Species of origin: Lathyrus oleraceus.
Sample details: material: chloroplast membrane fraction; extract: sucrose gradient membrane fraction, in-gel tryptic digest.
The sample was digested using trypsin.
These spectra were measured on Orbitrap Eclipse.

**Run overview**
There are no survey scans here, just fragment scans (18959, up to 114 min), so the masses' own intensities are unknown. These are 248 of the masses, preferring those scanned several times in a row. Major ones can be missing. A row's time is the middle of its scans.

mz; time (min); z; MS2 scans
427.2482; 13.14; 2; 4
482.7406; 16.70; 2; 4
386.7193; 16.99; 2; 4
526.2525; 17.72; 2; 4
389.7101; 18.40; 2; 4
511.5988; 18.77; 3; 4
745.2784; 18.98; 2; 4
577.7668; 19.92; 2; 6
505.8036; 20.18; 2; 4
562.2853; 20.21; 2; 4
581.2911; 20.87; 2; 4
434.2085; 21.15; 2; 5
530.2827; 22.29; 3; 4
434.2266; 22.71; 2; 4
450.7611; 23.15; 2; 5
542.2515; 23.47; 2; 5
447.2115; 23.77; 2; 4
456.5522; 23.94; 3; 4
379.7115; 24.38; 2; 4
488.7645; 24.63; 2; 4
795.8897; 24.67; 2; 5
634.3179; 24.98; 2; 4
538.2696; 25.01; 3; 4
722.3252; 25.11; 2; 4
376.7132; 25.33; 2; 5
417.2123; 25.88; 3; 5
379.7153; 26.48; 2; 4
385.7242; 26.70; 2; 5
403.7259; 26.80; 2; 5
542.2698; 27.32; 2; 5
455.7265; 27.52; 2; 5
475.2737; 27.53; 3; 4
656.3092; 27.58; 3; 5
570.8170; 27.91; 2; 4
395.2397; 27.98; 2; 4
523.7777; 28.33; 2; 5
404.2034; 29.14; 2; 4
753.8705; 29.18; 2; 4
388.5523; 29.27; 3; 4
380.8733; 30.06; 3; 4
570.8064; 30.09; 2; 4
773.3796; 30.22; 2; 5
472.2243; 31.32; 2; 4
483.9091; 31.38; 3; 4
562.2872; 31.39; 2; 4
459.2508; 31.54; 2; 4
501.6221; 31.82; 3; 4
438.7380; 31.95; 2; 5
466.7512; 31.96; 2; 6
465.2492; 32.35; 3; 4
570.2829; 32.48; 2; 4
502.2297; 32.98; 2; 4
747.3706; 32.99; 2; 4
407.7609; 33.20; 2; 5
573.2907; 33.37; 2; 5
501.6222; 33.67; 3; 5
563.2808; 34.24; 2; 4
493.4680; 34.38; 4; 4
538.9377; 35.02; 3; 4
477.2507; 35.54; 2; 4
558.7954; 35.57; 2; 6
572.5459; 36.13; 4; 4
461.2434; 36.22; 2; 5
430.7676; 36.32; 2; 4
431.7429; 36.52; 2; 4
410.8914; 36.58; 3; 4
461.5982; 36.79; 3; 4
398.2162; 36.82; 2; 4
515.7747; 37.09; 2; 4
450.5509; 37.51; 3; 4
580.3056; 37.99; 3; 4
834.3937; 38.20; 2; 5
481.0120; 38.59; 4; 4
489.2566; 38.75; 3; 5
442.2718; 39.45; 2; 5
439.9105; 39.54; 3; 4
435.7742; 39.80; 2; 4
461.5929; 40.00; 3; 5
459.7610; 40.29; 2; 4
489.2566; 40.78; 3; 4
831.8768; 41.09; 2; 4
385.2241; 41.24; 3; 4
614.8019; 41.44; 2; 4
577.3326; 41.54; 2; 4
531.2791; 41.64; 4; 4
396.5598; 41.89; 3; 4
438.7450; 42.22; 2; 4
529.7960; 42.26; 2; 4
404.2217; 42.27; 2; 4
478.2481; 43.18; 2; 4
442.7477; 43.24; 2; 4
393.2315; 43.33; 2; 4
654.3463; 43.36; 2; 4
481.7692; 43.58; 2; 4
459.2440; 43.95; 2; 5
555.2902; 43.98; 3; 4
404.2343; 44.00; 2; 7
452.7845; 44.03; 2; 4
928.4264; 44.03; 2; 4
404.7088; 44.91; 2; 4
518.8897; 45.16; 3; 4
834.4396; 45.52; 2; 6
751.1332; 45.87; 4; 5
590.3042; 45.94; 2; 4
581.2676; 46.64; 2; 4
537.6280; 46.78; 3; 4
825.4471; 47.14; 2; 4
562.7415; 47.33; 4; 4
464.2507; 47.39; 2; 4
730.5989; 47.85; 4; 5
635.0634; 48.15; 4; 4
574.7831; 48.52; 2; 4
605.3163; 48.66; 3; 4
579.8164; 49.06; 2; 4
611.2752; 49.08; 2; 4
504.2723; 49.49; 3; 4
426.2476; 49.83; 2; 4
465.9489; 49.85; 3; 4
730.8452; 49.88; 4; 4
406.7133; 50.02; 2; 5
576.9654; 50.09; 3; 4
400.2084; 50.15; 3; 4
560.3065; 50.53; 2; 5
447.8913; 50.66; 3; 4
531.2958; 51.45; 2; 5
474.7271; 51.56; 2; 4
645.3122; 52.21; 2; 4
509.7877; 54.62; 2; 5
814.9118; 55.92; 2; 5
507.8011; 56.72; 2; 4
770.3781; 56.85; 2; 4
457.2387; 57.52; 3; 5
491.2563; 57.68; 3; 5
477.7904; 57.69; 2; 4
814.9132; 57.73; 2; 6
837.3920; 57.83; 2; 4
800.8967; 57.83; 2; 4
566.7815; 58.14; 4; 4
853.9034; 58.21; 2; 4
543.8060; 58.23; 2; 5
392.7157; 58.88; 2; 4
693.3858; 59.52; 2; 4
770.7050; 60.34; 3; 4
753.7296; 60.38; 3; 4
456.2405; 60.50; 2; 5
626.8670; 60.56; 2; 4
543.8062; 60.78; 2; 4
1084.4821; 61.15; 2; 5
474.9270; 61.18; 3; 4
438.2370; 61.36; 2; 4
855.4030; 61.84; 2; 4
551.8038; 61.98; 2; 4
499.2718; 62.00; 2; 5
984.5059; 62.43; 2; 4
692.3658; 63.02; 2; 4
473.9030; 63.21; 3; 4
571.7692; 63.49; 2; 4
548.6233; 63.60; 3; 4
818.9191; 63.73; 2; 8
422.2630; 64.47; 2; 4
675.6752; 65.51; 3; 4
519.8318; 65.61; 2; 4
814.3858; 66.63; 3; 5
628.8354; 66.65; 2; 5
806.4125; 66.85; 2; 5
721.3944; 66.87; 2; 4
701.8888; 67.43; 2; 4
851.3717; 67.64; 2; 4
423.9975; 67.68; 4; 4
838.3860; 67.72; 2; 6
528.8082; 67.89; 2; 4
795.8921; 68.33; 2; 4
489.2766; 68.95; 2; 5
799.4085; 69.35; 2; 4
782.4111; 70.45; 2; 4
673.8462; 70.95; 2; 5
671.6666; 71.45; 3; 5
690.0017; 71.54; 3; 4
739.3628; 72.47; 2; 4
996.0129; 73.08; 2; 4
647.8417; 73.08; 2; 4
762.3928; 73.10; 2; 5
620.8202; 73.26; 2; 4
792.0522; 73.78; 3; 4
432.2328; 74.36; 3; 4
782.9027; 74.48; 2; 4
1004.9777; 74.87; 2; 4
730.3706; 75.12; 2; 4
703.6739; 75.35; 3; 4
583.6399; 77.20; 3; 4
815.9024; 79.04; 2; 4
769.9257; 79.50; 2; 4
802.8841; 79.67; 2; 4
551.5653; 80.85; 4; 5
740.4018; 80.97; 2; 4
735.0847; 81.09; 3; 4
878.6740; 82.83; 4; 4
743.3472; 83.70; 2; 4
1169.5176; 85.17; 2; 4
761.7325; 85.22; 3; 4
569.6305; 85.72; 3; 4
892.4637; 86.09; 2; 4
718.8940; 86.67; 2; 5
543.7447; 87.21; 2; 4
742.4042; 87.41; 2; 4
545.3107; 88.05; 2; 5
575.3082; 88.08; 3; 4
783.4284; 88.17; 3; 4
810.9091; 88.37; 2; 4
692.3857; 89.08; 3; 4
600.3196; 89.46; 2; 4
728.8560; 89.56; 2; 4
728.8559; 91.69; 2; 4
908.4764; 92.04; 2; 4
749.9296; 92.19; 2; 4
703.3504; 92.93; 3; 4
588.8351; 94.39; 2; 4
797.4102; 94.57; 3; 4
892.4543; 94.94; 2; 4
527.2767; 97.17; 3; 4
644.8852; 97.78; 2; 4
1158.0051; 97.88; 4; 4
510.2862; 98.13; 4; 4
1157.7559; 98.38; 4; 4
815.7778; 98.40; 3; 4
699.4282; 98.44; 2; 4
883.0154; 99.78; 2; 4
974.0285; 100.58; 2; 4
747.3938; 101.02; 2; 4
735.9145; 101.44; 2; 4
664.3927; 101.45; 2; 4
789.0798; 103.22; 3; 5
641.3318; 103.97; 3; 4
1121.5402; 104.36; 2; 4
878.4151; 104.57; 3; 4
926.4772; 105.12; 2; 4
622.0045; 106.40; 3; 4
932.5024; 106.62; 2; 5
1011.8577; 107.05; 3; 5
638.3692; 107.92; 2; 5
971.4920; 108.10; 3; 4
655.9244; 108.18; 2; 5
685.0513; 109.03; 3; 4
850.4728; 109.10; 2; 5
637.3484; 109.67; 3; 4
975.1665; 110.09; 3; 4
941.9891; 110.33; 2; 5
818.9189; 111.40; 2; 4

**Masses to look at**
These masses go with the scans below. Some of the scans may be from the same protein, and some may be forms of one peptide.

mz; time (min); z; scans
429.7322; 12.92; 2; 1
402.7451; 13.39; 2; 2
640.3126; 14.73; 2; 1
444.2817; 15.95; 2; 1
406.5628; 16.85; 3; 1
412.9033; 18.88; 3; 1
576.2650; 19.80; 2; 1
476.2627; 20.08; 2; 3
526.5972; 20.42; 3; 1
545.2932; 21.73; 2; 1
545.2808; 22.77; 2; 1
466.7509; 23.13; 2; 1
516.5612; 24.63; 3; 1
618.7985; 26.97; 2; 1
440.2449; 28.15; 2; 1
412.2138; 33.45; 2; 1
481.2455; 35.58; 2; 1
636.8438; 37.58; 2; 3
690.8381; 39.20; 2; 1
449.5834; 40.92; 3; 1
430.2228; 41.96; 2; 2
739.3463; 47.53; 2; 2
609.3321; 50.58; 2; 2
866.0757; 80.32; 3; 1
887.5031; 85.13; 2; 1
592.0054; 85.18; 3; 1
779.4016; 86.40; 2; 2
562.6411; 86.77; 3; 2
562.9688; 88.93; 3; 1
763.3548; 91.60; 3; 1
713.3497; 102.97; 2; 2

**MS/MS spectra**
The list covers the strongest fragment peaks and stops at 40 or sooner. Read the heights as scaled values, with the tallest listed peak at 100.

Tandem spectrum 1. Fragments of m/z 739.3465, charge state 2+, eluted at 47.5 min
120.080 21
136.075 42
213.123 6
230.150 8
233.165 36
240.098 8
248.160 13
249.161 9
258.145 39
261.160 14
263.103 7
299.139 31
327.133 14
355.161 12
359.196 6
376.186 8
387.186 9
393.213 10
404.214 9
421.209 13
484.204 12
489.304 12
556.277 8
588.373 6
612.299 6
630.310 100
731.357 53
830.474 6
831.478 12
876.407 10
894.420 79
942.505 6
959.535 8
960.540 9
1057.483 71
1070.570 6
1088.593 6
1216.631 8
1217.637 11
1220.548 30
Putative peptide: SGIYYYTPEQEK
Posterior probability: 0.99
Protein: peptide-methionine (S)-S-oxide reductase (KIW84_020300, A0A9D4Y6R3)
Annotation: immonium Y = 136.075, a3 = 230.150, b3 = 258.145, int. YY-CO = 299.139, int. YY = 327.133, int. PEQ = 355.161, y3-NH3 = 387.186, a4 = 393.213, y3 = 404.214, b4 = 421.209, int. PEQE = 484.204, y5-H2O = 612.299, y5 = 630.310, y6 = 731.357, y7-H2O = 876.407, y7 = 894.420, y8 = 1057.483, y9 = 1220.548

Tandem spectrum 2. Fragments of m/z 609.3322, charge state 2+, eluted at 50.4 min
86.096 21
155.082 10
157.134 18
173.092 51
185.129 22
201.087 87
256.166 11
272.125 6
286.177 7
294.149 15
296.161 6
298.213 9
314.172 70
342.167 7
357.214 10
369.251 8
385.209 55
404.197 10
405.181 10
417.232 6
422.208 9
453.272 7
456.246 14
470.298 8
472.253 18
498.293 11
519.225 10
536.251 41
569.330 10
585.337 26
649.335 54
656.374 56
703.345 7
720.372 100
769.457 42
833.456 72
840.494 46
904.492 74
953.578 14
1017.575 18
Putative peptide: AEIALALNQM[Oxidation]K
Posterior probability: 0.99
Protein: ATP synthase subunit b', chloroplastic (KIW84_020201, A0A9D5B718)
Annotation: immonium L/I = 86.096, int. IA-CO = 157.134, a2 = 173.092, int. IA = 185.129, b2 = 201.087, int. ALA = 256.166, a3 = 286.177, y2 = 294.149, b3-H2O = 296.161, int. IAL = 298.213, b3 = 314.172, a4 = 357.214, int. IALA = 369.251, b4 = 385.209, y3-H2O = 404.197, y3-NH3 = 405.181, y7^2 = 417.232, y3 = 422.208, a5 = 470.298, y4-CH4SO = 472.253, b5 = 498.293, y4-NH3 = 519.225, y4 = 536.251, b6 = 569.330, y5-CH4SO = 585.337, y5 = 649.335, y6-CH4SO = 656.374, y6-NH3 = 703.345, y6 = 720.372, y7-CH4SO = 769.457, y7 = 833.456, y8-CH4SO = 840.494, y8 = 904.492, y9-CH4SO = 953.578, y9 = 1017.575

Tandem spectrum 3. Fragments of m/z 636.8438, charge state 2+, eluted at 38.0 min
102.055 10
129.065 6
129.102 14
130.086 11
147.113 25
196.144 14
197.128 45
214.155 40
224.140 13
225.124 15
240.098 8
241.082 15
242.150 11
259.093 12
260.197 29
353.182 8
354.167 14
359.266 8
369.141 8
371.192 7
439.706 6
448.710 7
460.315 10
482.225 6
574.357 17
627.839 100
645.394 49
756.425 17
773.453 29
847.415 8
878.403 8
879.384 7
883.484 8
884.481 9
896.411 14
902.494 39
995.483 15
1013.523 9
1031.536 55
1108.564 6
Putative peptide: QLEEQANTVLK
Posterior probability: 0.99
Protein: ATP synthase subunit b', chloroplastic (KIW84_020201, A0A9D5B718)
Annotation: immonium E = 102.055, y1-H2O = 129.102, y1-NH3 = 130.086, y1 = 147.113, a2 = 214.155, b2-H2O = 224.140, b2-NH3 = 225.124, int. EE-H2O = 241.082, b2 = 242.150, int. EE = 259.093, y2 = 260.197, b3-H2O = 353.182, b3-NH3 = 354.167, y3 = 359.266, b3 = 371.192, y4 = 460.315, b4-H2O = 482.225, y5 = 574.357, precursor-H2O^2 = 627.839, y6 = 645.394, y7-NH3 = 756.425, y7 = 773.453, y8-H2O = 884.481, b8-H2O = 896.411, y8 = 902.494, b9-H2O = 995.483, y9-H2O = 1013.523, y9 = 1031.536, b10-H2O = 1108.564

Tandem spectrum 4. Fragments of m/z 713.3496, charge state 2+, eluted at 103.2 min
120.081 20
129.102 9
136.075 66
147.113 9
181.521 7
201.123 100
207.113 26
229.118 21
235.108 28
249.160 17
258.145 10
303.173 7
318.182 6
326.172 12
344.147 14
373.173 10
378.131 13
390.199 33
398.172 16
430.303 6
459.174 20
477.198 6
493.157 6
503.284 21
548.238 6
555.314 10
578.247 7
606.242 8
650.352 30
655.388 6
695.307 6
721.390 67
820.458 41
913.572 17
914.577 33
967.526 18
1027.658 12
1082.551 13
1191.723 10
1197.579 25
Putative peptide: DLDDFVAFINEK
Posterior probability: 0.99
Protein: protein disulfide-isomerase (KIW84_064444, A0A9D4WBQ9)
Annotation: immonium F = 120.081, y1-H2O = 129.102, y1 = 147.113, a2 = 201.123, b2 = 229.118, y2-H2O = 258.145, int. FVA = 318.182, b3 = 344.147, y3-NH3 = 373.173, int. DDF = 378.131, y3 = 390.199, b4 = 459.174, int. DDFV = 477.198, y4 = 503.284, a5 = 578.247, b5 = 606.242, y5 = 650.352, y6 = 721.390, y7 = 820.458, y8 = 967.526, y9 = 1082.551, y10 = 1197.579

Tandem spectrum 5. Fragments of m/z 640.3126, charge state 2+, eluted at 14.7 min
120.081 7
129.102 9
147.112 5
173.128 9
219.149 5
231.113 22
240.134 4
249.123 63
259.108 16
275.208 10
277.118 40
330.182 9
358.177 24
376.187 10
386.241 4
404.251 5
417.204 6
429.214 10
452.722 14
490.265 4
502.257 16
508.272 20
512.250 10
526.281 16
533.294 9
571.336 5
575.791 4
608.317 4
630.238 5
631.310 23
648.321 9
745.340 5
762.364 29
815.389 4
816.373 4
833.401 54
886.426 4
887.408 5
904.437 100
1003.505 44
Putative peptide: EFVAANDEEKK
Posterior probability: 0.99
Protein: protein disulfide-isomerase (KIW84_064444, A0A9D4WBQ9)
Annotation: immonium F = 120.081, y1-H2O = 129.102, y1 = 147.112, a2 = 249.123, b2-H2O = 259.108, y2 = 275.208, b2 = 277.118, b3-H2O = 358.177, b3 = 376.187, y3-H2O = 386.241, y3 = 404.251, y7^2 = 417.204, b4-H2O = 429.214, y8^2 = 452.722, y9^2 = 502.257, y4 = 533.294, y10^2 = 575.791, precursor-H2O^2 = 631.310, y5 = 648.321, y6-NH3 = 745.340, y6 = 762.364, y7-H2O = 815.389, y7-NH3 = 816.373, y7 = 833.401, y8-H2O = 886.426, y8-NH3 = 887.408, y8 = 904.437, y9 = 1003.505

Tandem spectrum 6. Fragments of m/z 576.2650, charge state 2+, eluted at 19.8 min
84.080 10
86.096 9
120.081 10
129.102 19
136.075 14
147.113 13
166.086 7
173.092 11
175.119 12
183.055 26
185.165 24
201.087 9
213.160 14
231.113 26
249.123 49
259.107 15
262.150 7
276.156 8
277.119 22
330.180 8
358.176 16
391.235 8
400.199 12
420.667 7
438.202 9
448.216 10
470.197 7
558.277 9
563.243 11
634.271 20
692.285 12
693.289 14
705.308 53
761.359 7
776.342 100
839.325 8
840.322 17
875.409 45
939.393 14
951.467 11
Compared with scan 5, this peptide measures about 128.10 Da lighter. Recurring here: that scan's b2 and y1. Moved by the same mass: scan 5's y3 to 276.156 (y2 here), y6 to 634.271 (y5 here), y7 to 705.308 (y6 here), y8 to 776.342 (y7 here), y9 to 875.409 (y8 here).
Putative peptide: EFVAANDEEK
Posterior probability: 0.99
Protein: protein disulfide-isomerase (KIW84_064444, A0A9D4WBQ9)
Annotation: immonium K-NH3 = 84.080, immonium F = 120.081, y1-H2O = 129.102, y1 = 147.113, a2 = 249.123, b2-H2O = 259.107, y2 = 276.156, b2 = 277.119, b3-H2O = 358.176, y8^2 = 438.202, y5 = 634.271, y6 = 705.308, y7 = 776.342, y8 = 875.409

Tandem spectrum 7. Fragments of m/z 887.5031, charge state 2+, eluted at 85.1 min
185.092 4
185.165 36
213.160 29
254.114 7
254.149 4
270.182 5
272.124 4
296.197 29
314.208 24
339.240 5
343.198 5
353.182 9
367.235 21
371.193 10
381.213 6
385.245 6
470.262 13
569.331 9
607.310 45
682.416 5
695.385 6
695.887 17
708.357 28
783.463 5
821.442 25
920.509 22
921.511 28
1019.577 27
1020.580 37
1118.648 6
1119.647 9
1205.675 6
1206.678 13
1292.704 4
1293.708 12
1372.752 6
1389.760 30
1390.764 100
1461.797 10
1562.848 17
Putative peptide: IVTAPSSVVVLTPESFK
Posterior probability: 0.99
Protein: protein disulfide-isomerase (KIW84_064444, A0A9D4WBQ9)
Annotation: int. PS = 185.092, a2 = 185.165, b2 = 213.160, int. PSS-H2O = 254.114, int. PSS = 272.124, b3-H2O = 296.197, b3 = 314.208, b4-H2O = 367.235, int. PSSV = 371.193, y3 = 381.213, b4 = 385.245, int. PSSVV = 470.262, b6 = 569.331, y5 = 607.310, y13^2 = 695.385, y6 = 708.357, y7 = 821.442, y8 = 920.509, y9 = 1019.577, y10 = 1118.648, y11 = 1205.675, y12 = 1292.704, y13 = 1389.760

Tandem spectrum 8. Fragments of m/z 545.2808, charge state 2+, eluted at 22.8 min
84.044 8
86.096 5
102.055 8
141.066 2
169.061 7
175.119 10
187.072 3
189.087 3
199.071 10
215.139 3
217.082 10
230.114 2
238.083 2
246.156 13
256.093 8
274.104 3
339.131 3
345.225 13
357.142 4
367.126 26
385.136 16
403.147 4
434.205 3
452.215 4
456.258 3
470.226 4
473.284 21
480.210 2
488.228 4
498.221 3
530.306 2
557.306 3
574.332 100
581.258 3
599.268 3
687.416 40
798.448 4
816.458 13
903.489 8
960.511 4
Putative peptide: EGSEITQVAR
Posterior probability: 0.99
Protein: NAD(P)-binding domain-containing protein (KIW84_041239, A0A9D4X7J3)
Annotation: immonium E-H2O = 84.044, immonium L/I = 86.096, a1 = 102.055, b2-H2O = 169.061, y1 = 175.119, b2 = 187.072, int. SE-CO = 189.087, int. SE-H2O = 199.071, int. IT = 215.139, int. SE = 217.082, int. TQ = 230.114, y2 = 246.156, b3-H2O = 256.093, b3 = 274.104, y3 = 345.225, b4-H2O = 385.136, b4 = 403.147, y4-NH3 = 456.258, y4 = 473.284, b5-H2O = 498.221, y5-NH3 = 557.306, y5 = 574.332, b6-H2O = 599.268, y6 = 687.416, y7-H2O = 798.448, y7 = 816.458, y8 = 903.489, y9 = 960.511

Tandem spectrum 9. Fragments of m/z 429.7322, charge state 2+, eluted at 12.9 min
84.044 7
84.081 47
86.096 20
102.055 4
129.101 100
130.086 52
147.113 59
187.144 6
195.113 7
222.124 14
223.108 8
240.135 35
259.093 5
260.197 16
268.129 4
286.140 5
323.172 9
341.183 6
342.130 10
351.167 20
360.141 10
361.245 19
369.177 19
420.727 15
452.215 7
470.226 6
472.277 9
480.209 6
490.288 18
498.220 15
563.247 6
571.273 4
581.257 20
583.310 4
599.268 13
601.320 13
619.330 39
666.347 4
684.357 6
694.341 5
Putative peptide: [Gln->pyro-Glu]-QKEETIK
Posterior probability: 0.99
Protein: ATP synthase subunit b', chloroplastic (KIW84_020201, A0A9D5B718)
Annotation: a1 = 84.044, immonium K-NH3 = 84.081, immonium L/I = 86.096, immonium E = 102.055, y1-H2O = 129.101, y1-NH3 = 130.086, y1 = 147.113, b2-H2O = 222.124, b2-NH3 = 223.108, b2 = 240.135, int. EE = 259.093, y2 = 260.197, a3 = 341.183, int. EET-H2O = 342.130, b3-H2O = 351.167, int. EET = 360.141, y3 = 361.245, b3 = 369.177, precursor-H2O^2 = 420.727, a4 = 470.226, y4-H2O = 472.277, b4-H2O = 480.209, y4 = 490.288, b4 = 498.220, a5 = 571.273, b5-H2O = 581.257, b5 = 599.268, y5-H2O = 601.320, y5 = 619.330, b6-H2O = 694.341

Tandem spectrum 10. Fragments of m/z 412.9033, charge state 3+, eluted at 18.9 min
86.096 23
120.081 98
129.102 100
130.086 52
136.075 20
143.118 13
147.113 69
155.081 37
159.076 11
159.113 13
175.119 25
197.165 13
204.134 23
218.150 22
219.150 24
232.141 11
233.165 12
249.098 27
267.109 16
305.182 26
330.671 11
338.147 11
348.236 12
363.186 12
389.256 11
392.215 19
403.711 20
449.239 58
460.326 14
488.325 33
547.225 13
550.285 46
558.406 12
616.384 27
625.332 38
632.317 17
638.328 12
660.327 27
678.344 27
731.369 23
Putative peptide: KIFVAGATGSTGK
Posterior probability: 0.99
Protein: NAD(P)-binding domain-containing protein (KIW84_041239, A0A9D4X7J3)
Annotation: immonium L/I = 86.096, immonium F = 120.081, y1-H2O = 129.102, y1-NH3 = 130.086, y1 = 147.113, int. TG = 159.076, y2 = 204.134, y3 = 305.182, y8-H2O^2 = 330.671, b3 = 389.256, y4 = 392.215, y5 = 449.239, b4 = 488.325, y6 = 550.285, b6 = 616.384, y8-H2O = 660.327, y8 = 678.344, y9-H2O = 731.369

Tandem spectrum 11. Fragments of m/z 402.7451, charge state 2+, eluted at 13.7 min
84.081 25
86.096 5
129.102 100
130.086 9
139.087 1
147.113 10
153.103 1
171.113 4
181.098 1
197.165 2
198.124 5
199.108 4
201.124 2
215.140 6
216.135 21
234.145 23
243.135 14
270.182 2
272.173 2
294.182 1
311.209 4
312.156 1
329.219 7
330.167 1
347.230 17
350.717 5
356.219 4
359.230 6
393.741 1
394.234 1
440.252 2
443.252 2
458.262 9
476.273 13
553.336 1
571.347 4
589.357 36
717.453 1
Putative peptide: SKIELSK
Posterior probability: 0.90
Annotation: immonium K-NH3 = 84.081, immonium L/I = 86.096, y1-H2O = 129.102, y1-NH3 = 130.086, y1 = 147.113, b2-H2O = 198.124, b2-NH3 = 199.108, int. LS = 201.124, int. IE-CO = 215.140, b2 = 216.135, y2 = 234.145, int. IE = 243.135, b3-H2O = 311.209, int. ELS-H2O = 312.156, b3 = 329.219, int. ELS = 330.167, y3 = 347.230, y6-NH3^2 = 350.717, int. IEL = 356.219, y6^2 = 359.230, precursor-H2O^2 = 393.741, precursor-NH3^2 = 394.234, b4-H2O = 440.252, int. IELS = 443.252, b4 = 458.262, y4 = 476.273, b5-H2O = 553.336, b5 = 571.347, y5 = 589.357, y6 = 717.453

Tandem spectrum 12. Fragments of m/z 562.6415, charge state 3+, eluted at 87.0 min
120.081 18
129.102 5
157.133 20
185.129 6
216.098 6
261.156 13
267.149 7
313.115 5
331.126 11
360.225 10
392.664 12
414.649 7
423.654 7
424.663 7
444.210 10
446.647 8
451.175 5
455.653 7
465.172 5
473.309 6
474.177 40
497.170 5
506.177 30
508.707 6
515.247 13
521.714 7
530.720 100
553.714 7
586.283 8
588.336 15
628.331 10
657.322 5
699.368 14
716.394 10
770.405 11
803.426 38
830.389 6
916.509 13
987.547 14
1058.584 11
Putative peptide: ALDSQIAALSQDIVNK
Posterior probability: 0.99
Protein: ATP synthase subunit b', chloroplastic (KIW84_020201, A0A9D5B718)
Annotation: y1-H2O = 129.102, a2 = 157.133, b2 = 185.129, y2 = 261.156, int. DSQ-H2O = 313.115, int. DSQ = 331.126, y3 = 360.225, int. LDSQ = 444.210, y4 = 473.309, b5 = 515.247, y5 = 588.336, b6 = 628.331, b7 = 699.368, y6 = 716.394, b8 = 770.405, y7 = 803.426, y8 = 916.509, y9 = 987.547, y10 = 1058.584

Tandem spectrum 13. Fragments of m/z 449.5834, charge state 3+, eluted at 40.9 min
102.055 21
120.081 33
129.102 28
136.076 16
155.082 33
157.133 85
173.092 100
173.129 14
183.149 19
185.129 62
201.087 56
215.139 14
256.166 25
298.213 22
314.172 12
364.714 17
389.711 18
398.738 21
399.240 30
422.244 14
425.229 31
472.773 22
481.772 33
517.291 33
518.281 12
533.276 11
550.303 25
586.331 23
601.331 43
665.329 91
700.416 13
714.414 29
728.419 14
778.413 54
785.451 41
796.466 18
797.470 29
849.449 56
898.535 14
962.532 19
Against scan 2, the neutral mass is about 129.08 Da heavier. Shared peaks include that scan's b2 and b3. Moved by the same mass, divided by the ion's charge: scan 2's y4 to 665.329 (y5 here), y5 to 778.413 (y6 here), y6 to 849.449 (y7 here), y7 to 962.532 (y8 here), y7^2 to 481.772 (y8^2 here).
Putative peptide: AEIALALN[Deamidated]QM[Oxidation]KK
Posterior probability: 0.95
Protein: ATP synthase subunit b', chloroplastic (KIW84_020201, A0A9D5B718)
Annotation: immonium E = 102.055, y1-H2O = 129.102, int. IA-CO = 157.133, a2 = 173.092, int. IA = 185.129, b2 = 201.087, int. ALA = 256.166, int. IAL = 298.213, b3 = 314.172, y6^2 = 389.711, y3 = 422.244, y7^2 = 425.229, y8^2 = 481.772, y9^2 = 517.291, y4-NH3 = 533.276, y4 = 550.303, y5-CH4SO = 601.331, y5 = 665.329, y6-CH4SO = 714.414, y6 = 778.413, y7-CH4SO = 785.451, y7 = 849.449, y8-CH4SO = 898.535, y8 = 962.532

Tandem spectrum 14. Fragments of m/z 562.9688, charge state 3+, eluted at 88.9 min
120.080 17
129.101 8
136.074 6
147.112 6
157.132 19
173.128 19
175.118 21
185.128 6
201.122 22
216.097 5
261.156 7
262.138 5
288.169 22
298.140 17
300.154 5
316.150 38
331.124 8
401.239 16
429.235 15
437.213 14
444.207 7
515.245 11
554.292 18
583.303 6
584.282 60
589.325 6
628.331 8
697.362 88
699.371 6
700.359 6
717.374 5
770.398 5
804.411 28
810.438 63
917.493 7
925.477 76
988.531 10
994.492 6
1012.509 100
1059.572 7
Against scan 12, the neutral mass is about 0.98 Da heavier. Shared peaks include that scan's b2, b5, b6, b7 and b8. Moved by the same mass: that scan's y2 to 262.138, y5 to 589.325, y6 to 717.374, y7 to 804.411, y8 to 917.493.
Putative peptide: ALDSQIAALSQDIVN[Deamidated]K
Posterior probability: 0.90
Protein: ATP synthase subunit b', chloroplastic (KIW84_020201, A0A9D5B718)
Annotation: y1-H2O = 129.101, y1 = 147.112, a2 = 157.132, b2 = 185.128, y2 = 262.138, b3 = 300.154, b5 = 515.245, y5 = 589.325, b6 = 628.331, b7 = 699.371, y6-NH3 = 700.359, y6 = 717.374, b8 = 770.398, y7 = 804.411, y8 = 917.493, y9 = 988.531, y10 = 1059.572

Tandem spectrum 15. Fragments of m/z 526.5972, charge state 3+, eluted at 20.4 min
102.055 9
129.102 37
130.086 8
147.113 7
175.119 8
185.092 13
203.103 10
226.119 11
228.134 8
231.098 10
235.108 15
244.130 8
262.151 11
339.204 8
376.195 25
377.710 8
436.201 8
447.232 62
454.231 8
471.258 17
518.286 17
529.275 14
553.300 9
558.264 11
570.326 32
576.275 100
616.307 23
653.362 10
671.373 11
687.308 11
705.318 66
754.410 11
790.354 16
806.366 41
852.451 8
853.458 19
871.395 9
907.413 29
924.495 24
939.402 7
Putative peptide: no confident match

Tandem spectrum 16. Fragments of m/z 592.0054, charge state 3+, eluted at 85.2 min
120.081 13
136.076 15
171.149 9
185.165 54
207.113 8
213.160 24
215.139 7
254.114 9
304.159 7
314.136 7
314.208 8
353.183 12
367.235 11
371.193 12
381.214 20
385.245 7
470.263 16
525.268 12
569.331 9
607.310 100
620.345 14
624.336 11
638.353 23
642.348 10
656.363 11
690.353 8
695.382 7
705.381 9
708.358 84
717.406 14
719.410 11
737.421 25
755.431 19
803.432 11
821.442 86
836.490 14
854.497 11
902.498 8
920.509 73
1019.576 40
The same neutral mass as scan 7, at another charge and at about the same time. Shared peaks include scan 7's b6, y3, y5, y6, y7, y8, y9 and y13^2.
Putative peptide: IVTAPSSVVVLTPESFK
Posterior probability: 0.99
Protein: protein disulfide-isomerase (KIW84_064444, A0A9D4WBQ9)
Annotation: immonium F = 120.081, a2 = 185.165, b2 = 213.160, int. LT = 215.139, y5^2 = 304.159, int. PES = 314.136, b3 = 314.208, b4-H2O = 367.235, int. PSSV = 371.193, y3 = 381.214, b4 = 385.245, int. PSSVV = 470.263, b6 = 569.331, y5 = 607.310, b7-H2O = 638.353, b7 = 656.363, y6-H2O = 690.353, y13^2 = 695.382, y6 = 708.358, b8-H2O = 737.421, b8 = 755.431, y7-H2O = 803.432, y7 = 821.442, b9-H2O = 836.490, b9 = 854.497, y8-H2O = 902.498, y8 = 920.509, y9 = 1019.576

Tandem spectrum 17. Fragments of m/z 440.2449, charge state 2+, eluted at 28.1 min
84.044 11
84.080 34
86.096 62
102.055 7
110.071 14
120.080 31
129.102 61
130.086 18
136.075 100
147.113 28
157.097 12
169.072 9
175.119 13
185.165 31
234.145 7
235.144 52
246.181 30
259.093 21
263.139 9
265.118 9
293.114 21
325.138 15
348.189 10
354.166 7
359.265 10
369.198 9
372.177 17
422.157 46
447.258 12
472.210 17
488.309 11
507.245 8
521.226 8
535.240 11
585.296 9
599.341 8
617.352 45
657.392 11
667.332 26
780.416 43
Putative peptide: VYEEIVK
Posterior probability: 0.99
Protein: Protein SLOW GREEN 1, chloroplastic (KIW84_061846, A0A9D5A511)
Annotation: immonium E-H2O = 84.044, immonium K-NH3 = 84.080, immonium L/I = 86.096, immonium E = 102.055, y1-H2O = 129.102, y1-NH3 = 130.086, immonium Y = 136.075, y1 = 147.113, a2 = 235.144, y2 = 246.181, int. EE = 259.093, b2 = 263.139, int. YE-CO = 265.118, int. YE = 293.114, int. EEI-H2O = 354.166, y3 = 359.265, int. EEI = 372.177, int. YEE = 422.157, y4 = 488.309, b4 = 521.226, int. YEEI = 535.240, y5-H2O = 599.341, y5 = 617.352, y6 = 780.416

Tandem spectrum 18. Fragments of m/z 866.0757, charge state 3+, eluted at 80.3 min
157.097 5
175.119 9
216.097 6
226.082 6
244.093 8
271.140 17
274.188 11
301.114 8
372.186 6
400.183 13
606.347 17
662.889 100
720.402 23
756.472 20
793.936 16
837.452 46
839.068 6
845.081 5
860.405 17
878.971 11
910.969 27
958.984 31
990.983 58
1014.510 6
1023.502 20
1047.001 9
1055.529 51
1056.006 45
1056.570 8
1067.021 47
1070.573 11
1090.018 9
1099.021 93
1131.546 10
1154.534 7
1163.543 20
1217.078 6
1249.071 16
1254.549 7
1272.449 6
Putative peptide: VGNESEC[Carbamidomethyl]M[Oxidation]SFDLRPSDAINIAVR
Posterior probability: 0.99
Protein: Bifunctional nuclease 1 (KIW84_050521, A0A9D5ACI1)
Annotation: b2 = 157.097, y1 = 175.119, int. NE-CO = 216.097, int. NE-H2O = 226.082, int. NE = 244.093, b3 = 271.140, y2 = 274.188, int. GNE = 301.114, a4 = 372.186, b4 = 400.183, y11^2 = 606.347, y12^2 = 662.889, y13^2 = 720.402, y7 = 756.472, y14^2 = 793.936, y15^2 = 837.452, precursor-NH3^3 = 860.405, y16-CH4SO^2 = 878.971, y16^2 = 910.969, y17-CH4SO^2 = 958.984, y17^2 = 990.983, y18-NH3^2 = 1047.001, y19-CH4SO^2 = 1067.021, y19-H2O^2 = 1090.018, y19^2 = 1099.021, y20-CH4SO^2 = 1131.546, y20-H2O^2 = 1154.534, y20^2 = 1163.543, y22-CH4SO^2 = 1217.078, y22^2 = 1249.071, b11 = 1272.449

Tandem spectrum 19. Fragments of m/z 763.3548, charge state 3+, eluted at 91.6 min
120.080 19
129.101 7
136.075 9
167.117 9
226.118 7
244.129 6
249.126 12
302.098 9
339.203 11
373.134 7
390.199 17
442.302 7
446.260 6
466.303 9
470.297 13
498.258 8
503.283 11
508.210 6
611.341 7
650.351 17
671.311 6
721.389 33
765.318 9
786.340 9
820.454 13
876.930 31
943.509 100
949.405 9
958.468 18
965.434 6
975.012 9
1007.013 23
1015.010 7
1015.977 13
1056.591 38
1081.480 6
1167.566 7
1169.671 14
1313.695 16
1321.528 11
Against scan 4, this peptide measures about 862.36 Da heavier. Recurring here: scan 4's y3, y4, y5, y6 and y7. Shifted by that mass: that scan's b4 to 1321.528 (b13 here).
Putative peptide: AGEDYGGGRDLDDFVAFINEK
Posterior probability: 0.90
Protein: protein disulfide-isomerase (KIW84_064444, A0A9D4WBQ9)
Annotation: immonium F = 120.080, y1-H2O = 129.101, immonium Y = 136.075, int. GED = 302.098, b4 = 373.134, y3 = 390.199, y4 = 503.283, y5 = 650.351, y6 = 721.389, y7 = 820.454, y16^2 = 876.930, y17^2 = 958.468, y18^2 = 1015.977, b13 = 1321.528
Looks chimeric with: GVSLLLPSDVVIADK/2 at m/z 763.45, with b3 = 244.129, y4 = 446.260, b5 = 470.297, y9 = 943.509, y10 = 1056.591, y11 = 1169.671

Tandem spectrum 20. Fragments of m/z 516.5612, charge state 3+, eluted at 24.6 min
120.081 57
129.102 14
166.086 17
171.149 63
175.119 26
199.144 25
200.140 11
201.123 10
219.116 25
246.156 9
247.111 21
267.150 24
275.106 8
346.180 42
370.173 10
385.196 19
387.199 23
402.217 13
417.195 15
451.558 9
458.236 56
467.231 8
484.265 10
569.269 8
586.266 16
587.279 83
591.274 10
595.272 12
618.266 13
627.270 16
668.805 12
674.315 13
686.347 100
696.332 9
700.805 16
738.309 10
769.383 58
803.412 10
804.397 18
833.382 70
Putative peptide: FFEEEKM[Oxidation]ESEAR
Posterior probability: 0.99
Protein: Protein SLOW GREEN 1, chloroplastic (KIW84_061846, A0A9D5A511)
Annotation: immonium F = 120.081, y1 = 175.119, y2 = 246.156, a2 = 267.150, y5 = 591.274, y10-CH4SO^2 = 595.272, y10-H2O^2 = 618.266, y10^2 = 627.270, y11-CH4SO^2 = 668.805, y6-CH4SO = 674.315, y11^2 = 700.805, y6 = 738.309
Looks chimeric with: VVM[Oxidation]VEAPDR/2 at m/z 516.26, with b2 = 199.144, b3 = 346.180, y3 = 387.199, y4 = 458.236, y5 = 587.279, y6 = 686.347, y7 = 833.382

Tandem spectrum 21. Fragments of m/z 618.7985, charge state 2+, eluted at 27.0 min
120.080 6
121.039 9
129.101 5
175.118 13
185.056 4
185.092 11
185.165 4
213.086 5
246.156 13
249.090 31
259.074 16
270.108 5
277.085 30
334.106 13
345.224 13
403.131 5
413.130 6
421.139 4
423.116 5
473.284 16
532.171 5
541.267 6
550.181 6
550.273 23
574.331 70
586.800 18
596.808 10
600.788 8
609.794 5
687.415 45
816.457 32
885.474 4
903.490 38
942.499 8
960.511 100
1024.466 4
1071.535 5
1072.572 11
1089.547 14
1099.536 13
Compared with scan 8, the neutral mass is about 147.04 Da heavier. Shared peaks include scan 8's y2, y3, y4, y5, y6, y7, y8 and y9. Moved by the same mass: scan 8's b2 to 334.106 (b3 here), b3 to 421.139 (b4 here), b4 to 550.181 (b5 here).
Putative peptide: M[Oxidation]EGSEITQVAR
Posterior probability: 0.99
Protein: NAD(P)-binding domain-containing protein (KIW84_041239, A0A9D4X7J3)
Annotation: y1 = 175.118, b2-CH4SO = 213.086, y2 = 246.156, a2 = 249.090, b2-H2O = 259.074, b3-CH4SO = 270.108, b2 = 277.085, b3 = 334.106, y3 = 345.224, b4-H2O = 403.131, b4 = 421.139, y4 = 473.284, b5-H2O = 532.171, b5 = 550.181, y5 = 574.331, precursor-CH4SO^2 = 586.800, precursor-H2O^2 = 609.794, y6 = 687.415, y7 = 816.457, y8-H2O = 885.474, y8 = 903.490, y9-H2O = 942.499, y9 = 960.511, y10-H2O = 1071.535, y10 = 1089.547

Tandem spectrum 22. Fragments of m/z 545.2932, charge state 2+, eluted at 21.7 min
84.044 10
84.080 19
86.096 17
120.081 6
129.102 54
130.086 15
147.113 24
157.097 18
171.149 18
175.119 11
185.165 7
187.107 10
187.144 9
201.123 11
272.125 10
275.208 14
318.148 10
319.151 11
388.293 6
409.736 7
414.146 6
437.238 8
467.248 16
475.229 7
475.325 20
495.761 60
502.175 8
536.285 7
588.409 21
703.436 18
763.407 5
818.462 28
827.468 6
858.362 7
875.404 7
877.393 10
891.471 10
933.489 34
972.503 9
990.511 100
Putative peptide: VGDDDLSLKK
Posterior probability: 0.99
Protein: NAD(P)-binding domain-containing protein (KIW84_041239, A0A9D4X7J3)
Annotation: immonium K-NH3 = 84.080, immonium L/I = 86.096, a2 = 129.102, y1-NH3 = 130.086, y1 = 147.113, b2 = 157.097, int. LS = 201.123, b3 = 272.125, y2 = 275.208, y3 = 388.293, y7^2 = 409.736, y8^2 = 467.248, y4 = 475.325, y9^2 = 495.761, b5 = 502.175, precursor-H2O^2 = 536.285, y5 = 588.409, y6 = 703.436, y7 = 818.462, y8 = 933.489, y9-H2O = 972.503, y9 = 990.511

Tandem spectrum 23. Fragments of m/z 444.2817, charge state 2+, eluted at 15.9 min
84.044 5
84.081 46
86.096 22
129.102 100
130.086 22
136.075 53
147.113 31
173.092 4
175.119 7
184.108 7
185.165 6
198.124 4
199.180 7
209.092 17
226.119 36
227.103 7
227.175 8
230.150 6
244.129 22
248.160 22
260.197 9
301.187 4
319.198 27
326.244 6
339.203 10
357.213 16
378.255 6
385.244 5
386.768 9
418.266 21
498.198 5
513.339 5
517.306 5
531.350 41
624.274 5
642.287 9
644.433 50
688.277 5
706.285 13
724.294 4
Putative peptide: DKIIVATK
Posterior probability: 0.99
Protein: NADP-dependent oxidoreductase domain-containing protein (KIW84_063352, A0A9D4W998)
Annotation: immonium K-NH3 = 84.081, immonium L/I = 86.096, y1-H2O = 129.102, y1-NH3 = 130.086, y1 = 147.113, int. AT = 173.092, int. II-CO = 199.180, b2-H2O = 226.119, b2-NH3 = 227.103, int. II = 227.175, y2-H2O = 230.150, b2 = 244.129, y2 = 248.160, y3-H2O = 301.187, y3 = 319.198, int. IIV = 326.244, b3-H2O = 339.203, b3 = 357.213, y7-NH3^2 = 378.255, int. IVAT = 385.244, y7^2 = 386.768, y4 = 418.266, y5-H2O = 513.339, y5 = 531.350, y6 = 644.433

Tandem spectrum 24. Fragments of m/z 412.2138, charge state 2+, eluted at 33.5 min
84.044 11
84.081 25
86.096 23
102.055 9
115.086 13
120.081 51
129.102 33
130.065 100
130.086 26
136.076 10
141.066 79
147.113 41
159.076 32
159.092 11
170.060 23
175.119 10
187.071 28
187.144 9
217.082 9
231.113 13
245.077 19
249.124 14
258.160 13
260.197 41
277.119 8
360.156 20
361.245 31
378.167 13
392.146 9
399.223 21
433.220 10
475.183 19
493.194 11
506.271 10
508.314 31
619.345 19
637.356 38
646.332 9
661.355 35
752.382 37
Putative peptide: ADEFTLK
Posterior probability: 0.99
Protein: protein disulfide-isomerase (KIW84_064444, A0A9D4WBQ9)
Annotation: immonium E-H2O = 84.044, immonium K-NH3 = 84.081, immonium L/I = 86.096, immonium E = 102.055, immonium F = 120.081, y1-H2O = 129.102, y1-NH3 = 130.086, y1 = 147.113, a2 = 159.076, b2 = 187.071, int. DE-CO = 217.082, int. FT-H2O = 231.113, int. DE = 245.077, int. FT = 249.124, y2 = 260.197, int. EF = 277.119, int. EFT-H2O = 360.156, y3 = 361.245, int. EFT = 378.167, int. DEF = 392.146, int. DEFT = 493.194, y4 = 508.314, y5-H2O = 619.345, y5 = 637.356, y6 = 752.382

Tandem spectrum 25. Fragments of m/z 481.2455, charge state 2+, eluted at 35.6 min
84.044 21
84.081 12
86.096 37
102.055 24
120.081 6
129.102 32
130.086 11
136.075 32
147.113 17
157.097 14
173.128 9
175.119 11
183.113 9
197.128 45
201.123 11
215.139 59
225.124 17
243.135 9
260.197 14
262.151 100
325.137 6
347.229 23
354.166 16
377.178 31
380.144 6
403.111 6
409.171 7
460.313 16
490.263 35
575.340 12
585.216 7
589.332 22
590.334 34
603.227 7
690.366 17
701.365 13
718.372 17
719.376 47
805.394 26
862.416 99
Relative to scan 22, the neutral mass is about 128.10 Da lighter. Recurring here: that scan's b2 and y1. Moved by the same mass: scan 22's y3 to 260.197 (y2 here), y4 to 347.229 (y3 here), y5 to 460.313 (y4 here), y6 to 575.340 (y5 here), y7 to 690.366 (y6 here).
Putative peptide: VGDDDLSLK
Posterior probability: 0.99
Protein: NAD(P)-binding domain-containing protein (KIW84_041239, A0A9D4X7J3)
Annotation: immonium K-NH3 = 84.081, immonium L/I = 86.096, a2 = 129.102, y1-NH3 = 130.086, y1 = 147.113, b2 = 157.097, y2 = 260.197, y3 = 347.229, int. GDDD = 403.111, y4 = 460.313, y5 = 575.340, y6 = 690.366, y7 = 805.394, y8 = 862.416

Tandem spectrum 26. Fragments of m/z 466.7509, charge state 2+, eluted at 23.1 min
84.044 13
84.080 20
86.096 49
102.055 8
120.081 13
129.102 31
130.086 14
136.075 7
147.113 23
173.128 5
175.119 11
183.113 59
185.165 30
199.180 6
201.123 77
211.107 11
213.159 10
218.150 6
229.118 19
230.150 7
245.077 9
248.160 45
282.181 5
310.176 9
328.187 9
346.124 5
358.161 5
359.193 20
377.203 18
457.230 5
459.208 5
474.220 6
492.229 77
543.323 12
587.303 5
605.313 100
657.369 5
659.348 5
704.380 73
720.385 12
Putative peptide: EVVLDETK
Posterior probability: 0.99
Protein: protein disulfide-isomerase (KIW84_064444, A0A9D4WBQ9)
Annotation: immonium E-H2O = 84.044, immonium K-NH3 = 84.080, immonium L/I = 86.096, a1 = 102.055, y1-H2O = 129.102, y1-NH3 = 130.086, y1 = 147.113, int. VL-CO = 185.165, a2 = 201.123, b2-H2O = 211.107, int. VL = 213.159, b2 = 229.118, y2-H2O = 230.150, int. DE = 245.077, y2 = 248.160, b3-H2O = 310.176, b3 = 328.187, int. DET = 346.124, int. LDE = 358.161, y3-H2O = 359.193, y3 = 377.203, int. VLDE = 457.230, int. LDET = 459.208, y4-H2O = 474.220, y4 = 492.229, y5-H2O = 587.303, y5 = 605.313, y6 = 704.380

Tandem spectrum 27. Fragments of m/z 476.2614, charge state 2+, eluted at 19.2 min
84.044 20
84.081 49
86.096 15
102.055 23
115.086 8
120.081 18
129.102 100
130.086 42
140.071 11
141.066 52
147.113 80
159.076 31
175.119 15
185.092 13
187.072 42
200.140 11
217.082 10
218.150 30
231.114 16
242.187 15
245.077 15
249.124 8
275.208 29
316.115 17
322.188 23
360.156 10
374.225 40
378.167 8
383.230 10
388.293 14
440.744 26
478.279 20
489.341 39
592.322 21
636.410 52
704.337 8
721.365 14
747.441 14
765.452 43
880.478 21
Compared with scan 24, this peptide measures about 128.10 Da heavier. Shared peaks include scan 24's b2 and y1. Shifted by that mass: scan 24's y2 to 388.293 (y3 here), y3 to 489.341 (y4 here), y4 to 636.410 (y5 here), y5 to 765.452 (y6 here), y6 to 880.478 (y7 here).
Putative peptide: ADEFTLKK
Posterior probability: 0.99
Protein: protein disulfide-isomerase (KIW84_064444, A0A9D4WBQ9)
Annotation: immonium E-H2O = 84.044, immonium K-NH3 = 84.081, immonium L/I = 86.096, immonium E = 102.055, immonium F = 120.081, y1-H2O = 129.102, y1-NH3 = 130.086, y1 = 147.113, a2 = 159.076, b2 = 187.072, int. DE-CO = 217.082, int. FT-H2O = 231.114, int. LK = 242.187, int. DE = 245.077, int. FT = 249.124, y2 = 275.208, b3 = 316.115, int. EFT-H2O = 360.156, y6-H2O^2 = 374.225, int. EFT = 378.167, y6^2 = 383.230, y3 = 388.293, y7^2 = 440.744, y4 = 489.341, y5 = 636.410, y6-H2O = 747.441, y6 = 765.452, y7 = 880.478

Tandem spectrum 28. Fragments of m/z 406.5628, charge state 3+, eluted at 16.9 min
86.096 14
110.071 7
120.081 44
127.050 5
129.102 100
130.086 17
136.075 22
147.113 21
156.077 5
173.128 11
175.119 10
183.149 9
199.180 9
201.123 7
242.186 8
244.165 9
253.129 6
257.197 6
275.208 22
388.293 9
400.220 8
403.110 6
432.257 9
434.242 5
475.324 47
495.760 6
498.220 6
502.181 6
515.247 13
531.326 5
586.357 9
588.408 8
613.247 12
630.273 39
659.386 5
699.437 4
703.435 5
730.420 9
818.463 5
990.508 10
Relative to scan 22, this peptide measures about 128.09 Da heavier. Shared peaks include scan 22's y2, y3, y4, y5, y6, y7, y9 and y9^2. Shifted by that mass: that scan's b3 to 400.220 (b4 here), b5 to 630.273 (b6 here).
Putative peptide: KVGDDDLSLKK
Posterior probability: 0.99
Protein: NAD(P)-binding domain-containing protein (KIW84_041239, A0A9D4X7J3)
Annotation: immonium L/I = 86.096, y1-H2O = 129.102, y1-NH3 = 130.086, y1 = 147.113, int. LS-CO = 173.128, int. LS = 201.123, int. LK = 242.186, a3 = 257.197, y2 = 275.208, y3 = 388.293, b4 = 400.220, int. GDDD = 403.110, y4 = 475.324, y9^2 = 495.760, b5-NH3 = 498.220, b5 = 515.247, y5 = 588.408, b6-NH3 = 613.247, b6 = 630.273, y6 = 703.435, y7 = 818.463, y9 = 990.508
Looks chimeric with: FGM[Oxidation]HAQVGTVR/3 at m/z 406.87, with y1 = 175.119, y4 = 432.257, y5 = 531.326, y6 = 659.386, y7 = 730.420

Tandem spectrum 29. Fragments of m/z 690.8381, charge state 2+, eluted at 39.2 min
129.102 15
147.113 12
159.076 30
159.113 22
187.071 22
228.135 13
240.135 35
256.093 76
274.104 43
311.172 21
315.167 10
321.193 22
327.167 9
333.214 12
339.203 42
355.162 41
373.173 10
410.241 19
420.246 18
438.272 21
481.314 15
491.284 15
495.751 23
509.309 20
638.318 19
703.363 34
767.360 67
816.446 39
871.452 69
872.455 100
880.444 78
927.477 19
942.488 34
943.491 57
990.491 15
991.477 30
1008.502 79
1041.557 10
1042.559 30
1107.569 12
Putative peptide: DASVQIEM[Oxidation]ASSVK
Posterior probability: 0.99
Protein: AIG1-type G domain-containing protein (KIW84_050072, A0A9D4WIU8)
Annotation: y1-H2O = 129.102, y1 = 147.113, a2 = 159.076, b2 = 187.071, int. VQ = 228.135, b3-H2O = 256.093, b3 = 274.104, int. SVQ = 315.167, y3 = 333.214, b4-H2O = 355.162, b4 = 373.173, y4 = 420.246, y5 = 491.284, y9-H2O^2 = 495.751, y6 = 638.318, y7-CH4SO = 703.363, y7 = 767.360, y8-CH4SO = 816.446, y8 = 880.444, y9-H2O = 990.491, y9-NH3 = 991.477, y9 = 1008.502, y10 = 1107.569

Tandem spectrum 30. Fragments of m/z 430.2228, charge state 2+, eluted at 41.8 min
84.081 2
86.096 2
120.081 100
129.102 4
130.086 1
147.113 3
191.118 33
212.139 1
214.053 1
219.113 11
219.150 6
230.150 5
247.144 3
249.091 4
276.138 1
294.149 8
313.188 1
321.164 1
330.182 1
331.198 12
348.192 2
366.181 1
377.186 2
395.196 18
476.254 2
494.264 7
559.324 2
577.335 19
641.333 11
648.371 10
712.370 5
Putative peptide: FAFVTM[Oxidation]K
Posterior probability: 0.99
Protein: Small ribosomal subunit protein cS22 (KIW84_055717, A0A9D4WWD3)
Annotation: immonium K-NH3 = 84.081, immonium F = 120.081, y1-H2O = 129.102, y1-NH3 = 130.086, y1 = 147.113, a2 = 191.118, b2 = 219.113, int. FV-CO = 219.150, y2-CH4SO = 230.150, int. FV = 247.144, int. TM[Oxidation] = 249.091, y2-H2O = 276.138, y2 = 294.149, int. FVT-H2O = 330.182, y3-CH4SO = 331.198, int. FVT = 348.192, b3 = 366.181, y3-H2O = 377.186, y3 = 395.196, y4-H2O = 476.254, y4 = 494.264, y5-CH4SO = 577.335, y5 = 641.333, y6-CH4SO = 648.371, y6 = 712.370

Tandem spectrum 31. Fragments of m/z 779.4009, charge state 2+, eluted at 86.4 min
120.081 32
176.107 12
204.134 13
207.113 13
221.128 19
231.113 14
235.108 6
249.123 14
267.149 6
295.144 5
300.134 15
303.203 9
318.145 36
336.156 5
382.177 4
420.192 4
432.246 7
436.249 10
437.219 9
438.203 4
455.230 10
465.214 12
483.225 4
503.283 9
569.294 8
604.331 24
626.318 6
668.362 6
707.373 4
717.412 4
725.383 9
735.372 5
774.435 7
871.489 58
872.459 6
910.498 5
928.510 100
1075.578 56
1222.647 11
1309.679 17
Putative peptide: FTSFFGPGITAEVGK
Posterior probability: 0.99
Protein: Thylakoid membrane protein slr0575 (KIW84_011567, A0A9D5BFD0)
Annotation: immonium F = 120.081, y2 = 204.134, int. SF-CO = 207.113, a2 = 221.128, b2-H2O = 231.113, int. SF = 235.108, b2 = 249.123, int. FF-CO = 267.149, int. FF = 295.144, y3 = 303.203, b3-H2O = 318.145, b3 = 336.156, int. SFF = 382.177, y4 = 432.246, y9^2 = 436.249, a4 = 455.230, b4-H2O = 465.214, b4 = 483.225, y5 = 503.283, int. PGITAE = 569.294, y6 = 604.331, y7 = 717.412, y8 = 774.435, y9 = 871.489, y10-H2O = 910.498, y10 = 928.510, y11 = 1075.578, y12 = 1222.647, y13 = 1309.679

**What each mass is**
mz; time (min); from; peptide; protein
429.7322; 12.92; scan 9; [Gln->pyro-Glu]-QKEETIK; ATP synthase subunit b', chloroplastic (A0A9D5B718)
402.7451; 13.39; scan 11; SKIELSK; -
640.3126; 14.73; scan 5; EFVAANDEEKK; protein disulfide-isomerase (A0A9D4WBQ9)
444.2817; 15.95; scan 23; DKIIVATK; NADP-dependent oxidoreductase domain-containing protein (A0A9D4W998)
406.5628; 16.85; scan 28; KVGDDDLSLKK; NAD(P)-binding domain-containing protein (A0A9D4X7J3)
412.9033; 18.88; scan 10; KIFVAGATGSTGK; NAD(P)-binding domain-containing protein (A0A9D4X7J3)
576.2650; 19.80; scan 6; EFVAANDEEK; protein disulfide-isomerase (A0A9D4WBQ9)
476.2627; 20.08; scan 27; ADEFTLKK; protein disulfide-isomerase (A0A9D4WBQ9)
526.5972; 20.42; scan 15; unassigned; -
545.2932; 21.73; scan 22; VGDDDLSLKK; NAD(P)-binding domain-containing protein (A0A9D4X7J3)
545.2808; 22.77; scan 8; EGSEITQVAR; NAD(P)-binding domain-containing protein (A0A9D4X7J3)
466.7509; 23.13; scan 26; EVVLDETK; protein disulfide-isomerase (A0A9D4WBQ9)
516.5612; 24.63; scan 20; FFEEEKM[Oxidation]ESEAR; Protein SLOW GREEN 1, chloroplastic (A0A9D5A511)
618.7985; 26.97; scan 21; M[Oxidation]EGSEITQVAR; NAD(P)-binding domain-containing protein (A0A9D4X7J3)
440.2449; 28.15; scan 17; VYEEIVK; Protein SLOW GREEN 1, chloroplastic (A0A9D5A511)
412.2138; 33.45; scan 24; ADEFTLK; protein disulfide-isomerase (A0A9D4WBQ9)
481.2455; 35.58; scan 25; VGDDDLSLK; NAD(P)-binding domain-containing protein (A0A9D4X7J3)
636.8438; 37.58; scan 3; QLEEQANTVLK; ATP synthase subunit b', chloroplastic (A0A9D5B718)
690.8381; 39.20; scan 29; DASVQIEM[Oxidation]ASSVK; AIG1-type G domain-containing protein (A0A9D4WIU8)
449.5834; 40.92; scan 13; AEIALALN[Deamidated]QM[Oxidation]KK; ATP synthase subunit b', chloroplastic (A0A9D5B718)
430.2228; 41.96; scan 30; FAFVTM[Oxidation]K; Small ribosomal subunit protein cS22 (A0A9D4WWD3)
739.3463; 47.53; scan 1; SGIYYYTPEQEK; peptide-methionine (S)-S-oxide reductase (A0A9D4Y6R3)
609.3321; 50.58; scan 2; AEIALALNQM[Oxidation]K; ATP synthase subunit b', chloroplastic (A0A9D5B718)
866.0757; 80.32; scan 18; VGNESEC[Carbamidomethyl]M[Oxidation]SFDLRPSDAINIAVR; Bifunctional nuclease 1 (A0A9D5ACI1)
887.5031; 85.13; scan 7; IVTAPSSVVVLTPESFK; protein disulfide-isomerase (A0A9D4WBQ9)
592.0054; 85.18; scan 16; IVTAPSSVVVLTPESFK; protein disulfide-isomerase (A0A9D4WBQ9)
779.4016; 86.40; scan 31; FTSFFGPGITAEVGK; Thylakoid membrane protein slr0575 (A0A9D5BFD0)
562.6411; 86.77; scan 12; ALDSQIAALSQDIVNK; ATP synthase subunit b', chloroplastic (A0A9D5B718)
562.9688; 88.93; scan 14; ALDSQIAALSQDIVN[Deamidated]K; ATP synthase subunit b', chloroplastic (A0A9D5B718)
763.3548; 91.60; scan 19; AGEDYGGGRDLDDFVAFINEK; protein disulfide-isomerase (A0A9D4WBQ9)
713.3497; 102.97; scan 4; DLDDFVAFINEK; protein disulfide-isomerase (A0A9D4WBQ9)

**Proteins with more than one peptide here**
- Scans 2, 3, 9, 12, 13 and 14: 5 peptides of ATP synthase subunit b', chloroplastic (KIW84_020201, A0A9D5B718). These scans cover residues 185-195, 199-210 and 241-263 of its 268 residues.
- Scans 4, 5, 6, 7, 16, 19, 24, 26 and 27: 8 peptides of protein disulfide-isomerase (KIW84_064444, A0A9D4WBQ9). These scans cover residues 140-164, 232-252, 279-289 and 348-355 of its 362 residues.
- Scans 8, 10, 21, 22, 25 and 28: 6 peptides of NAD(P)-binding domain-containing protein (KIW84_041239, A0A9D4X7J3). These scans cover residues 36-70 of its 291 residues.
- Scans 17 and 20: 2 peptides of Protein SLOW GREEN 1, chloroplastic (KIW84_061846, A0A9D5A511). These scans cover residues 257-268 and 290-296 of its 362 residues.